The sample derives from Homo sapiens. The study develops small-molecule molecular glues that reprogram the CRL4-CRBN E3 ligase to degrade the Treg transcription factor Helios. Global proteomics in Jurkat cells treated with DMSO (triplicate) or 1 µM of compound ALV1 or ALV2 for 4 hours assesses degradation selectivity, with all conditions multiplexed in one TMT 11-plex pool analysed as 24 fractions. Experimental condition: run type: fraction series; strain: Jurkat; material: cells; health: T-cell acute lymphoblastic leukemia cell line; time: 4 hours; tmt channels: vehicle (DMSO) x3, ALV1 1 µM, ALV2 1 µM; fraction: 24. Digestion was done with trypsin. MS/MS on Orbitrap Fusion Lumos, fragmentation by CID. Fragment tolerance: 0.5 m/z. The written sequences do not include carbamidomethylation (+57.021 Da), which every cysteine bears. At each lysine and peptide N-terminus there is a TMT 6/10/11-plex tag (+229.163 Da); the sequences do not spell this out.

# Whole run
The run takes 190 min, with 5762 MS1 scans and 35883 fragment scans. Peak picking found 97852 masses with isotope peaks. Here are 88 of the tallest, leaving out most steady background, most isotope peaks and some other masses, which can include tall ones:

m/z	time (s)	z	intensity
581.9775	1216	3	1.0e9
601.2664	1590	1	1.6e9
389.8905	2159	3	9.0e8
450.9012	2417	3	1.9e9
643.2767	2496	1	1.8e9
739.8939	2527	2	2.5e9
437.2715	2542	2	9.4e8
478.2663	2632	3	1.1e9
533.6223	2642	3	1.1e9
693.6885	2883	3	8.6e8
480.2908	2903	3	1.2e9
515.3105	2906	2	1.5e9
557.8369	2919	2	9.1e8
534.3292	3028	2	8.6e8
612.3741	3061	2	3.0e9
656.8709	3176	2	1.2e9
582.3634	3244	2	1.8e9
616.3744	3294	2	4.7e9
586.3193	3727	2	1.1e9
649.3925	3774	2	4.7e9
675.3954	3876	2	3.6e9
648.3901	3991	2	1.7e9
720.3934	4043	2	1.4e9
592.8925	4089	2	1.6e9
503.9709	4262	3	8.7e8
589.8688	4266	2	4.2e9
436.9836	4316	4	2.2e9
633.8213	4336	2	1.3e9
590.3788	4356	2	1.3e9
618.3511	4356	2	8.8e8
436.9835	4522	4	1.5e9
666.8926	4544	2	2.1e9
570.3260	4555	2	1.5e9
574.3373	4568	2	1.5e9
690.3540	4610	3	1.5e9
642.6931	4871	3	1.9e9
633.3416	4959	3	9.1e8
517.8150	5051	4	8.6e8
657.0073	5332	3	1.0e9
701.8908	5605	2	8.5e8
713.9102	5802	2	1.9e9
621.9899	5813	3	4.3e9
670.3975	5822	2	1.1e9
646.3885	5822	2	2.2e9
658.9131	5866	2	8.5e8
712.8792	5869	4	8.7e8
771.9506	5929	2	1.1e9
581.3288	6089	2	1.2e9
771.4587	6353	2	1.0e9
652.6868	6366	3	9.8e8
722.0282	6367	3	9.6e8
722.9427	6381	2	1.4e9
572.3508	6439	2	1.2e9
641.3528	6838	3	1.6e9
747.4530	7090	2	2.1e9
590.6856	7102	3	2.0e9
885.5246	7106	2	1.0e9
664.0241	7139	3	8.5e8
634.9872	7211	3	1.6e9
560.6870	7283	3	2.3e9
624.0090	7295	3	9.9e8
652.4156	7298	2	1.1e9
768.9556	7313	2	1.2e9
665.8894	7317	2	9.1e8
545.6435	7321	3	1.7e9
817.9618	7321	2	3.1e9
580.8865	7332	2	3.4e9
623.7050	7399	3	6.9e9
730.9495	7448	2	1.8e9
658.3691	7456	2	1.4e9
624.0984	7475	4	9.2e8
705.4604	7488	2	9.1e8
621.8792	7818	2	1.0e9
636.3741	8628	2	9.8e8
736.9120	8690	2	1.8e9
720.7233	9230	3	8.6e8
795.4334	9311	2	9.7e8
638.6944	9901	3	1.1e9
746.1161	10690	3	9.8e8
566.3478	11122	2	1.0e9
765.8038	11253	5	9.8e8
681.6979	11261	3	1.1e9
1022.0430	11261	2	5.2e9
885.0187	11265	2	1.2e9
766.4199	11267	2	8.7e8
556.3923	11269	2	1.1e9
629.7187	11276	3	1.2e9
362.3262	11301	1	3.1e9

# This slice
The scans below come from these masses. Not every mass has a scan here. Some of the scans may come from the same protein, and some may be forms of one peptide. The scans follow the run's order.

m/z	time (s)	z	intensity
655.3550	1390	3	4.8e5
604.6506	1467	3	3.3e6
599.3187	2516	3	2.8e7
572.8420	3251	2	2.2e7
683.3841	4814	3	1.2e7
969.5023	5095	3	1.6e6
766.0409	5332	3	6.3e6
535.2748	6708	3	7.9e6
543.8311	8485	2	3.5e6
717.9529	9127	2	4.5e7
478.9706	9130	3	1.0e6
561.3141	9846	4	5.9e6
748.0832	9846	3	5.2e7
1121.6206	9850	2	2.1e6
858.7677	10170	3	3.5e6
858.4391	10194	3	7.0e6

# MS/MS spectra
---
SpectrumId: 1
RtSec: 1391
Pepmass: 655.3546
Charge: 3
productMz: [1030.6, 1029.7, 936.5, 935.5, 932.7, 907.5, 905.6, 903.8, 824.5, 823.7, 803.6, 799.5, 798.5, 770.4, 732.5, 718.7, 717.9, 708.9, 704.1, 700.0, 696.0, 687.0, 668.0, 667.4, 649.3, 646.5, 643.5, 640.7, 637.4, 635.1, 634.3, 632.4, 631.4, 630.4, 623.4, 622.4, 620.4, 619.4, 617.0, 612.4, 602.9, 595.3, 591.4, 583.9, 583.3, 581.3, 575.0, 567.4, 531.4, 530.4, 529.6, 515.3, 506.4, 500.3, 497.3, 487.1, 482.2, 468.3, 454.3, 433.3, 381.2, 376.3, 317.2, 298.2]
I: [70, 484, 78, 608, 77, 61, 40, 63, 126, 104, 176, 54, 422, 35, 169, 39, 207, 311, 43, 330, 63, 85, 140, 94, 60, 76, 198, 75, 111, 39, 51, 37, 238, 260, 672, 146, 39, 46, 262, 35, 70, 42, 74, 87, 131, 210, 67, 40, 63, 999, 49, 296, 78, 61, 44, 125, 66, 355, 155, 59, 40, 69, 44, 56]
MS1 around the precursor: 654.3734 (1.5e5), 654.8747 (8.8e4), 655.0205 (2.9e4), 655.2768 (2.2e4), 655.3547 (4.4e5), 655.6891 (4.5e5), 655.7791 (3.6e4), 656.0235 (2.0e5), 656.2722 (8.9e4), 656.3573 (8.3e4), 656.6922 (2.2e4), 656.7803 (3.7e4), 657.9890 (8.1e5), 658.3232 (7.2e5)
Fragment ions:
ion	m/z
y1 +K	376.3
y2 +G	433.3
y3 +P	530.4
y4 +T	631.4
y5 +T	732.5
y6 +A	803.6
y7 +E	932.7
y8 +P	1029.7
y8(2+)	515.3
y9(2+) +H	583.9
y10(2+) +A	619.4
y14(2+)	824.5
b1 +S	317.2
b4 +PSE	630.4
b6 +PA	798.5
b7 +H	935.5
b7(2+)	468.3
b9(2+) +PE	581.3
b10(2+) +A	617.0
b11(2+) +T	667.4
b12(2+) +T	717.9
b4-H2O	612.4
b12-H2O(2+)	708.9
y3+i	531.4
y4+i	632.4
b6+i	799.5
b7+i	936.5
y8+i	1030.6
Leading candidate: SPSEPAHPEATTPGK
P(correct): 0.99

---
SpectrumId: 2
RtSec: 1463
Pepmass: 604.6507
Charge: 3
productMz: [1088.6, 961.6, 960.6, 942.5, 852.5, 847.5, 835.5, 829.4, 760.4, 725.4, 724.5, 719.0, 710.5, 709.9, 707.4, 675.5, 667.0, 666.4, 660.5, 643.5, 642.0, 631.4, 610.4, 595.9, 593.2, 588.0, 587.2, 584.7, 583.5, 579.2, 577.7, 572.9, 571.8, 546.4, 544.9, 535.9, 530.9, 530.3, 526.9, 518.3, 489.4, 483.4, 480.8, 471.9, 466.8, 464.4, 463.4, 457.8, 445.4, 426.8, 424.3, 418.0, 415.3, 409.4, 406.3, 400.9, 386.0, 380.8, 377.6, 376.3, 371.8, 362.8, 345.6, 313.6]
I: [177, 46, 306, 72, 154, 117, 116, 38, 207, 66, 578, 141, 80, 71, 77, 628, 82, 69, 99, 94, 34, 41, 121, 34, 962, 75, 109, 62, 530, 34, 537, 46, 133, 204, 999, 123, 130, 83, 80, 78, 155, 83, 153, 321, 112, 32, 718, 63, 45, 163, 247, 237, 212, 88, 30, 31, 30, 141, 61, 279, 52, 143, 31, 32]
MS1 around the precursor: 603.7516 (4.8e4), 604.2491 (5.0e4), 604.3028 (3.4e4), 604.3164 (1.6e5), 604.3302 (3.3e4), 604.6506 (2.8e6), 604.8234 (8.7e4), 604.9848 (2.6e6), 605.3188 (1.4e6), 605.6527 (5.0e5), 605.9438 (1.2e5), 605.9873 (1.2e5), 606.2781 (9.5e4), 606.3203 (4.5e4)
Fragment ions:
ion	m/z
y1 +K	376.3
y2 +S	463.4
y3 +M[+15.9949]	610.4
y4 +N	724.5
y4(2+)	362.8
y5 +Q	852.5
y5(2+)	426.8
y6(2+) +L	483.4
y7(2+) +S	526.9
y9(2+) +TE	642.0
b2 +YH	530.3
b3 +T	631.4
b4 +E	760.4
b4(2+)	380.8
b5 +S	847.5
b5(2+)	424.3
b6 +L	960.6
b6(2+)	480.8
b7 +Q	1088.6
b7(2+)	544.9
b9(2+) +NM[+15.9949]	675.5
b10(2+) +S	719.0
y2-H2O	445.4
y4-NH3	707.4
y5-NH3	835.5
b5-H2O	829.4
b5-H2O(2+)	415.3
b6-H2O	942.5
b6-H2O(2+)	471.9
b7-H2O(2+)	535.9
b9-H2O(2+)	666.4
y2+i	464.4
y4+i	725.4
b6+i	961.6
Leading candidate: YHTESLQNM[+15.9949]SK
P(correct): 0.99

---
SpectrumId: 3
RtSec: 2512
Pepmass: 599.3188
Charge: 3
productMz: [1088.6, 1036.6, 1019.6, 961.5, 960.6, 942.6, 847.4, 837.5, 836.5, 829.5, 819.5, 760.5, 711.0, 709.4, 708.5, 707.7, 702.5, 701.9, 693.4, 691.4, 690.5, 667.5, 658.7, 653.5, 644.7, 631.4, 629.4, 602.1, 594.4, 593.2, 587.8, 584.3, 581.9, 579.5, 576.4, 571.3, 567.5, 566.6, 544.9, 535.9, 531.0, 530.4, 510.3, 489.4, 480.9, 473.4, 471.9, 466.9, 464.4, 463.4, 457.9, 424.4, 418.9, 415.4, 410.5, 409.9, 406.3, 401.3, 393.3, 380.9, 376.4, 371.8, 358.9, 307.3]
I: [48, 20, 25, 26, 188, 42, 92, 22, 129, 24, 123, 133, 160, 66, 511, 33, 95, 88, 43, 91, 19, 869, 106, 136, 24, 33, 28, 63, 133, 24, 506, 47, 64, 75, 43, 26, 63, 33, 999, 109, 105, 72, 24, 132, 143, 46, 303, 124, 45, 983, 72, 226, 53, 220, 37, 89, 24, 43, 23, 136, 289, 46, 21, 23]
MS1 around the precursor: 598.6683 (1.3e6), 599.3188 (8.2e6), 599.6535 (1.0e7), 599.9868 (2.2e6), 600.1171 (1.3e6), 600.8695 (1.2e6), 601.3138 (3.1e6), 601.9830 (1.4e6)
Against scan 2, this peptide measures about 16.00 Da lighter. Recurring here: scan 2's b5, b5(2+), b6, b6(2+), b7, b7(2+), y1 and y2. Shifted by that mass, divided by the ion's charge: scan 2's b9(2+) to 667.5, b10(2+) to 711.0, y3 to 594.4, y4 to 708.5, y5 to 836.5.
Fragment ions:
ion	m/z
y1 +K	376.4
y2 +S	463.4
y3 +M	594.4
y4 +N	708.5
y5 +Q	836.5
y5(2+)	418.9
y7 +SL	1036.6
b1 +Y	393.3
b2 +H	530.4
b3 +T	631.4
b4 +E	760.5
b4(2+)	380.9
b5 +S	847.4
b5(2+)	424.4
b6 +L	960.6
b6(2+)	480.9
b7 +Q	1088.6
b7(2+)	544.9
b8(2+) +N	602.1
b9(2+) +M	667.5
b10(2+) +S	711.0
y3-H2O	576.4
y4-H2O	690.5
y4-NH3	691.4
y5-H2O(2+)	409.9
y7-NH3	1019.6
b5-H2O	829.5
b5-H2O(2+)	415.4
b6-H2O	942.6
b6-H2O(2+)	471.9
b7-H2O(2+)	535.9
b10-H2O(2+)	701.9
y5-NH3 or a5	819.5
y2+i	464.4
y4+i	709.4
y5+i	837.5
b6+i	961.5
Leading candidate: YHTESLQNMSK
P(correct): 0.99

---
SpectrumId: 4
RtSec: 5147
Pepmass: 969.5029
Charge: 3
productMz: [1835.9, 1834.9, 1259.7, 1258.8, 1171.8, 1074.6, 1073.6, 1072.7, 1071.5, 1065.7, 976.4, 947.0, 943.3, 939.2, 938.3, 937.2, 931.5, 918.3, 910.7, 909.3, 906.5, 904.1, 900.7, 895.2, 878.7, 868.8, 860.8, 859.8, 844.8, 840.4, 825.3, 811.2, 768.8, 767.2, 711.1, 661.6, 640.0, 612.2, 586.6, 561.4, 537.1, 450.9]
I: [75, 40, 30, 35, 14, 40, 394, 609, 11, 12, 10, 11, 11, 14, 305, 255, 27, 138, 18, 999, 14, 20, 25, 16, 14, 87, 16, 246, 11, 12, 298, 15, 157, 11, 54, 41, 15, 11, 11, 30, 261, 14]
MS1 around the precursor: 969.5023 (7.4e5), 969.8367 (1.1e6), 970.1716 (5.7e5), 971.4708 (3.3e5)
Fragment ions:
ion	m/z
y3 +GQK	561.4
y8	1072.7
y8(2+)	537.1
y10 +SV	1258.8
b6	840.4
b7 +P	937.2
b11(2+)	661.6
b12(2+) +V	711.1
b13(2+) +D	768.8
b14(2+) +I	825.3
b15(2+) +S	868.8
b16 +V	1834.9
b16(2+)	918.3
b15-H2O(2+)	859.8
y8+i	1073.6
y10+i	1259.7
Leading candidate: AAHDESPGNNVVDISVPPTTDGQK
P(correct): 0.99

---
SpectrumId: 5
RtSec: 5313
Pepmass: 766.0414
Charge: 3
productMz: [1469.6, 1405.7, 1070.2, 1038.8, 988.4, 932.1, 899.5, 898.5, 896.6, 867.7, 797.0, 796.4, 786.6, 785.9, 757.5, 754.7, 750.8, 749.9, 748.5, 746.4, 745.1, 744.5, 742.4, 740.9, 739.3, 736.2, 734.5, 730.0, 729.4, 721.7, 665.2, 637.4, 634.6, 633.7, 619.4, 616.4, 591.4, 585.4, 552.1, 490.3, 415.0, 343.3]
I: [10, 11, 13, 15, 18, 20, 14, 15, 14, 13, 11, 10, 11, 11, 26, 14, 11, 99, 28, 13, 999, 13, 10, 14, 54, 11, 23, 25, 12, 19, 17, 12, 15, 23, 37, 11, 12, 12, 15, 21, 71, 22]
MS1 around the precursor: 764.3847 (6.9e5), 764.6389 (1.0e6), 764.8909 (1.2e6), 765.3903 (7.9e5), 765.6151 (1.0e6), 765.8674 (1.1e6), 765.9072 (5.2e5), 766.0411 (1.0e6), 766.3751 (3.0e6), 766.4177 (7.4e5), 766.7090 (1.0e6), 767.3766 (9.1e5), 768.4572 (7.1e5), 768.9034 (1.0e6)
Fragment ions:
ion	m/z
b5(2+)	415.0
Leading candidate: MVRPDNCPEELYQLM[+15.9949]R
P(correct): 0.90

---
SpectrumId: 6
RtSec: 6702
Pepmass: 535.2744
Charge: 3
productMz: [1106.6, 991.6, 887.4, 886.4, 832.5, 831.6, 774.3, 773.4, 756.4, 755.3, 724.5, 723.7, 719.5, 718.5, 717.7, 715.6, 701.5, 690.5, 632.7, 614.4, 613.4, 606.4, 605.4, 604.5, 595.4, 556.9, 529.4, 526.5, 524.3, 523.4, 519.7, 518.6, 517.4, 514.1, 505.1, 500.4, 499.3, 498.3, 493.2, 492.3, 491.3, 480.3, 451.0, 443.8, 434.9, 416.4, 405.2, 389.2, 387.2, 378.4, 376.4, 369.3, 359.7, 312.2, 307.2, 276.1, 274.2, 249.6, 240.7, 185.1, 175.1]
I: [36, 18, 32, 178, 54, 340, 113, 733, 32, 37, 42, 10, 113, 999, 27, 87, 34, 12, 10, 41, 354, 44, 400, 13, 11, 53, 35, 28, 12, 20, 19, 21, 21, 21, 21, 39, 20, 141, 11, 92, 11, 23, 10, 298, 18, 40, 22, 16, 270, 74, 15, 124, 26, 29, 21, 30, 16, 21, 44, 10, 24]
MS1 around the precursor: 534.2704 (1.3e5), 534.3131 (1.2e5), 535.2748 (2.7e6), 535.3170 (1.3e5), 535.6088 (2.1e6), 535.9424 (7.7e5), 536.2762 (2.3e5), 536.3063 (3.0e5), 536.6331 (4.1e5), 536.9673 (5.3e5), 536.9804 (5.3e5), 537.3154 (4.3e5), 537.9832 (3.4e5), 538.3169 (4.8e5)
Fragment ions:
ion	m/z
y1 +R	175.1
y2 +H	312.2
y3 +G	369.3
y4 +E	498.3
y4(2+)	249.6
y5 +D	613.4
y5(2+)	307.2
y6 +C	773.4
y6(2+)	387.2
y7 +I	886.4
y7(2+)	443.8
y8(2+) +L	500.4
y9(2+) +L	556.9
b2 +FD	492.3
b3 +L	605.4
b4 +L	718.5
b5 +I	831.6
b5(2+)	416.4
b7 +CD	1106.6
b10(2+) +EGH	715.6
y4-H2O	480.3
y6-H2O	755.3
b2+i	493.2
y4+i	499.3
b3+i	606.4
b4+i	719.5
y6+i	774.3
b5+i	832.5
y7+i	887.4
Leading candidate: FDLLICDEGHR
P(correct): 0.99

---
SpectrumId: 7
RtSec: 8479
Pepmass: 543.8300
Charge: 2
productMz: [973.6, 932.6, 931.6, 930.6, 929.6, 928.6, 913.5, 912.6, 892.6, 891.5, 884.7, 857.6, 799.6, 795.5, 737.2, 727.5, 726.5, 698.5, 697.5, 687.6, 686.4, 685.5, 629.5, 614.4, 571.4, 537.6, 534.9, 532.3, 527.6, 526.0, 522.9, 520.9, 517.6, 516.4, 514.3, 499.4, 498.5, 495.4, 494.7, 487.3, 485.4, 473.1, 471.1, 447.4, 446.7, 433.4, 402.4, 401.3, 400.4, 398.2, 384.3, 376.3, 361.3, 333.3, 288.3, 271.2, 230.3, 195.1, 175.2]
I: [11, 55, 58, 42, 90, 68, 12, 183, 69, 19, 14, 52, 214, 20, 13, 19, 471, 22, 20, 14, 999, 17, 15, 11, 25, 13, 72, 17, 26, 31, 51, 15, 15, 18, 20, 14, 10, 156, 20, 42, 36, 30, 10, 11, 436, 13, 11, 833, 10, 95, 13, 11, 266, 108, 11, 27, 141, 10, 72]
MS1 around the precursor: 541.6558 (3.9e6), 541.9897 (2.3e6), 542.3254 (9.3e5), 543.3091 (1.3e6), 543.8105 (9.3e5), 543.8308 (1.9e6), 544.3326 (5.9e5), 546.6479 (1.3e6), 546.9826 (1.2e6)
Fragment ions:
ion	m/z
y1 +R	175.2
y3 +IL	401.3
y6 +PLD	726.5
b1 +M	361.3
b3 +PL	571.4
b4 +D	686.4
b5 +I	799.6
b6 +L	912.6
y2-NH3	271.2
a1	333.3
prec-H2O(2+)	534.9
y3+i	402.4
b4+i	687.6
y6+i	727.5
b6+i	913.5
Leading candidate: MPLDILR
P(correct): 0.99

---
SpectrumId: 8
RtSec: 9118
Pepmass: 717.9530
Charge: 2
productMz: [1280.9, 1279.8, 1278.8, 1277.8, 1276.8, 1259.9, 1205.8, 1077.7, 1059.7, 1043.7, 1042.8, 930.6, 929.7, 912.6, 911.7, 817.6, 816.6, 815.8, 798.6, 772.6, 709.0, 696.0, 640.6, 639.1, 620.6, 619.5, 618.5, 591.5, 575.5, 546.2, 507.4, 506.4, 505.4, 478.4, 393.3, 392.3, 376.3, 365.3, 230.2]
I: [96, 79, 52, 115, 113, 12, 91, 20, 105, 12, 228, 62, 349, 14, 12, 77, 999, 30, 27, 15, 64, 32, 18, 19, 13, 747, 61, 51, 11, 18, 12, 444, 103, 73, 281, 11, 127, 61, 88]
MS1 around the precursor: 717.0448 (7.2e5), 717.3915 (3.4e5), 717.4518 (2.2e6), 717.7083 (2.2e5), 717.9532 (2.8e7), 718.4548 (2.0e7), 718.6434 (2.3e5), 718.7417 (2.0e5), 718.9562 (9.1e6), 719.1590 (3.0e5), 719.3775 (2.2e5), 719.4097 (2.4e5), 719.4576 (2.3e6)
Fragment ions:
ion	m/z
y1 +K	376.3
y2 +E	505.4
y3 +L	618.5
y5 +PT	816.6
y6 +L	929.7
y7 +I	1042.8
b1 +Y	393.3
b2 +I	506.4
b3 +L	619.5
b5 +PT	817.6
b7 +LE	1059.7
y5-H2O	798.6
y6-H2O	911.7
a1	365.3
a2	478.4
a3	591.5
prec-H2O(2+)	709.0
b2+i	507.4
b3+i	620.6
y7+i	1043.7
Leading candidate: YILPTLEK
P(correct): 0.99

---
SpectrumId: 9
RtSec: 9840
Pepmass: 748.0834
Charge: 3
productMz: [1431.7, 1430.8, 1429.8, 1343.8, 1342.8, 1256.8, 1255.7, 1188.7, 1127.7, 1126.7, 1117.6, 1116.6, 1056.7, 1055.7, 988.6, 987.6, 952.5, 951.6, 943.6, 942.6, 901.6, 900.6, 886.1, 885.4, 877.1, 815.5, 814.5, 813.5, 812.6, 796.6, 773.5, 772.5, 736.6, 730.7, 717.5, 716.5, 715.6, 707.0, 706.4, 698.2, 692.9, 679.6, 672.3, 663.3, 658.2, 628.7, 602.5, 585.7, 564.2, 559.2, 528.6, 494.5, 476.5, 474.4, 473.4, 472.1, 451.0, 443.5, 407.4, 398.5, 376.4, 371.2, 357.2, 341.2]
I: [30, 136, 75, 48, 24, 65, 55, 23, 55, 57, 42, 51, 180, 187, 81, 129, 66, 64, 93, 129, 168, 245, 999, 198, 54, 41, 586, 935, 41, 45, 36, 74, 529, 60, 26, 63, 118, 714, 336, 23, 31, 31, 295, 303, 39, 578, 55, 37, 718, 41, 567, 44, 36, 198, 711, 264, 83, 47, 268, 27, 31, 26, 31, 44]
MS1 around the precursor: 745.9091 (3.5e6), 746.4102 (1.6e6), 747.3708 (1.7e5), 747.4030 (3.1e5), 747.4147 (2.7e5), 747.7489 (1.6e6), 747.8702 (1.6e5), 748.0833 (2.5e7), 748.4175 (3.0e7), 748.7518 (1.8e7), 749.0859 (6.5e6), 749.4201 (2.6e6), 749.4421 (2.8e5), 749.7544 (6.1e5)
Fragment ions:
ion	m/z
y1 +K	376.4
y2 +P	473.4
y3 +E	602.5
y5 +PN	813.5
y5(2+)	407.4
y6 +S	900.6
y6(2+)	451.0
y7 +S	987.6
y7(2+)	494.5
y8 +E	1116.6
y11(2+) +GLA	679.6
b5	772.5
b7 +LG	942.6
b7(2+)	472.1
b8 +L	1055.7
b8(2+)	528.6
b9 +A	1126.7
b9(2+)	564.2
b10 +E	1255.7
b10(2+)	628.7
b11 +S	1342.8
b11(2+)	672.3
b12 +S	1429.8
b12(2+)	715.6
y5-NH3	796.6
b11-H2O(2+)	663.3
b12-H2O(2+)	706.4
b15(2+) or b6	885.4
y2+i	474.4
b5+i	773.5
y5+i	814.5
y6+i	901.6
b7+i	943.6
y7+i	988.6
y8+i	1117.6
Leading candidate: SVNEILGLAESSPNEPK
P(correct): 0.99

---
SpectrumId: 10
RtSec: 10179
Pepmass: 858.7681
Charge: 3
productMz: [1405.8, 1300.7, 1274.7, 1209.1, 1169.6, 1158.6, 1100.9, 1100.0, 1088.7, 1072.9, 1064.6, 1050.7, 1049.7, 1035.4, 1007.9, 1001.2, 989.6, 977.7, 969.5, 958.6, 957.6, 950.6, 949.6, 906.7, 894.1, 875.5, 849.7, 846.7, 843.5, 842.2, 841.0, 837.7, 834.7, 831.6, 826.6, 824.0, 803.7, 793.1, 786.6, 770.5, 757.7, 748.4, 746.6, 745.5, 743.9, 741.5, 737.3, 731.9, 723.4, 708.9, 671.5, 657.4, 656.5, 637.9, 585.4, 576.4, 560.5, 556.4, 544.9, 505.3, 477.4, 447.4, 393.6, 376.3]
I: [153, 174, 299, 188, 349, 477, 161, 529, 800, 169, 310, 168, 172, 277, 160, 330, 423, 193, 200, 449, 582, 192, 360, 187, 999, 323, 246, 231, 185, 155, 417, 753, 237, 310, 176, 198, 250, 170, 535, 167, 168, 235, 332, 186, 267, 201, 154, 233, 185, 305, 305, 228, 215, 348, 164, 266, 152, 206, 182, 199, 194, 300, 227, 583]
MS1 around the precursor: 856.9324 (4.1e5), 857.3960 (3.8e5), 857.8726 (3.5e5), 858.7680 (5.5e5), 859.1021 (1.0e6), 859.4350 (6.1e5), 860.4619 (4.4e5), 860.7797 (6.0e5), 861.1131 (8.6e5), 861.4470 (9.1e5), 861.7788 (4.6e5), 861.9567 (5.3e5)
Fragment ions:
ion	m/z
y1 +K	376.3
y2 +T	477.4
y4 +GH	671.5
y5 +N[+0.9840]	786.6
y6 +Y	949.6
y8 +GY	1169.6
y9 +M	1300.7
y10(2+) +W	743.9
b5	656.5
b8 +FGE	989.6
b9 +V	1088.7
b9(2+)	544.9
b10 +W	1274.7
b10(2+)	637.9
b11 +M	1405.8
b12(2+) +G	731.9
b17(2+)	1049.7
b18(2+) +T	1100.0
b7-NH3	843.5
y8(2+) or y13-H2O(3+)	585.4
y6+i	950.6
Leading candidate: LGAGQFGEVWMGYYN[+0.9840]GHTK
P(correct): 0.98

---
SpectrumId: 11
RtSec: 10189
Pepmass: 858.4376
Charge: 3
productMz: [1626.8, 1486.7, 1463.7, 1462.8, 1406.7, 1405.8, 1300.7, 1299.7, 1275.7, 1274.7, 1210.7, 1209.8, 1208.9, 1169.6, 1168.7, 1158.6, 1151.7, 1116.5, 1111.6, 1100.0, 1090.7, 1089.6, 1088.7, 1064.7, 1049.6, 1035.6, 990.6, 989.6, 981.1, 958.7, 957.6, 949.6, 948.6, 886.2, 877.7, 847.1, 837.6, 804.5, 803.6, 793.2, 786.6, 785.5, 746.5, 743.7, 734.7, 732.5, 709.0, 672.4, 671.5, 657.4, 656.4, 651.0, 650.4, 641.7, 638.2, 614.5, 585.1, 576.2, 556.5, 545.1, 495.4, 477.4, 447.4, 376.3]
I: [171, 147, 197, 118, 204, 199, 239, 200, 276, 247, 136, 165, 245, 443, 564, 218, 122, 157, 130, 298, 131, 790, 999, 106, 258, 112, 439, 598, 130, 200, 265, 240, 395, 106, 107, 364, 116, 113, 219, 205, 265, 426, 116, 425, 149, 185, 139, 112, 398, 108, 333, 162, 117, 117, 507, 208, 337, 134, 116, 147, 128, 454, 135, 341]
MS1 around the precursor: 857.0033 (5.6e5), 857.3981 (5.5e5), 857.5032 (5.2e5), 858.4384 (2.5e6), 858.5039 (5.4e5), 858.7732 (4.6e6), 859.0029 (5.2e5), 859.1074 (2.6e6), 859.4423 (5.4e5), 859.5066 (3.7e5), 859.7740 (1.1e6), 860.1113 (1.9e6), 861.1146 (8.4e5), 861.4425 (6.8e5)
Compared with scan 10, this peptide measures about 0.99 Da lighter. Recurring here: scan 10's b10, b10(2+), b11, b18(2+), y1, y2, y4 and y10(2+).
Fragment ions:
ion	m/z
y1 +K	376.3
y2 +T	477.4
y3 +H	614.5
y4 +G	671.5
y5 +N	785.5
y6 +Y	948.6
y7 +Y	1111.6
y7(2+)	556.5
y8 +G	1168.7
y9 +M	1299.7
y9(2+)	650.4
y10(2+) +W	743.7
y11(2+) +V	793.2
y18(2+)	1116.5
b5	656.4
b6 +F	803.6
b8 +GE	989.6
b8(2+)	495.4
b9 +V	1088.7
b9(2+)	545.1
b10 +W	1274.7
b10(2+)	638.2
b11 +M	1405.8
b12 +G	1462.8
b18(2+)	1100.0
y8-NH3	1151.7
y13(2+) or b14-H2O(2+)	886.2
b5+i	657.4
y4+i	672.4
y5+i	786.6
b6+i	804.5
y6+i	949.6
b8+i	990.6
b9+i	1089.6
y8+i	1169.6
b11+i	1406.7
Leading candidate: LGAGQFGEVWMGYYNGHTK
P(correct): 0.99

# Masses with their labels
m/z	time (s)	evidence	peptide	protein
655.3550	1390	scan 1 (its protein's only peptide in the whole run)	SPSEPAHPEATTPGK	MPND (rests on one peptide)
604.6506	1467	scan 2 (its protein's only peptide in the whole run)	YHTESLQNM[+15.9949]SK	HEXIM1 (rests on one peptide)
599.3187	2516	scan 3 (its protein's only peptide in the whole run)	YHTESLQNMSK	HEXIM1 (rests on one peptide)
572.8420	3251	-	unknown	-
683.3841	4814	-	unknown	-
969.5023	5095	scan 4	AAHDESPGNNVVDISVPPTTDGQK	RAB11B
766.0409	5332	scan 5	MVRPDNCPEELYQLM[+15.9949]R	LCK
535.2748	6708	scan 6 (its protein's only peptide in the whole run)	FDLLICDEGHR	RAD54B (rests on one peptide)
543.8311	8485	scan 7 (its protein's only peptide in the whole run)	MPLDILR	RAB12 (rests on one peptide)
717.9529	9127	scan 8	YILPTLEK	CAAP1
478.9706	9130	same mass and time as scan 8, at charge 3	YILPTLEK	CAAP1
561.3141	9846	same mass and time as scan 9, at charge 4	SVNEILGLAESSPNEPK	CAAP1
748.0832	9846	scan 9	SVNEILGLAESSPNEPK	CAAP1
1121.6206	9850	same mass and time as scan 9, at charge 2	SVNEILGLAESSPNEPK	CAAP1
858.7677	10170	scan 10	LGAGQFGEVWMGYYN[+0.9840]GHTK	LCK
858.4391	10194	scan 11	LGAGQFGEVWMGYYNGHTK	LCK

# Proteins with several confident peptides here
- Scans 5, 10 and 11: 2 peptides of Tyrosine-protein kinase Lck (LCK, P06239). These scans cover residues 251-269 and 459-474 of its 509 residues.
- Scans 8 and 9: 2 peptides of Caspase activity and apoptosis inhibitor 1 (CAAP1, Q9H8G2). These scans cover residues 105-112 and 301-317 of its 361 residues.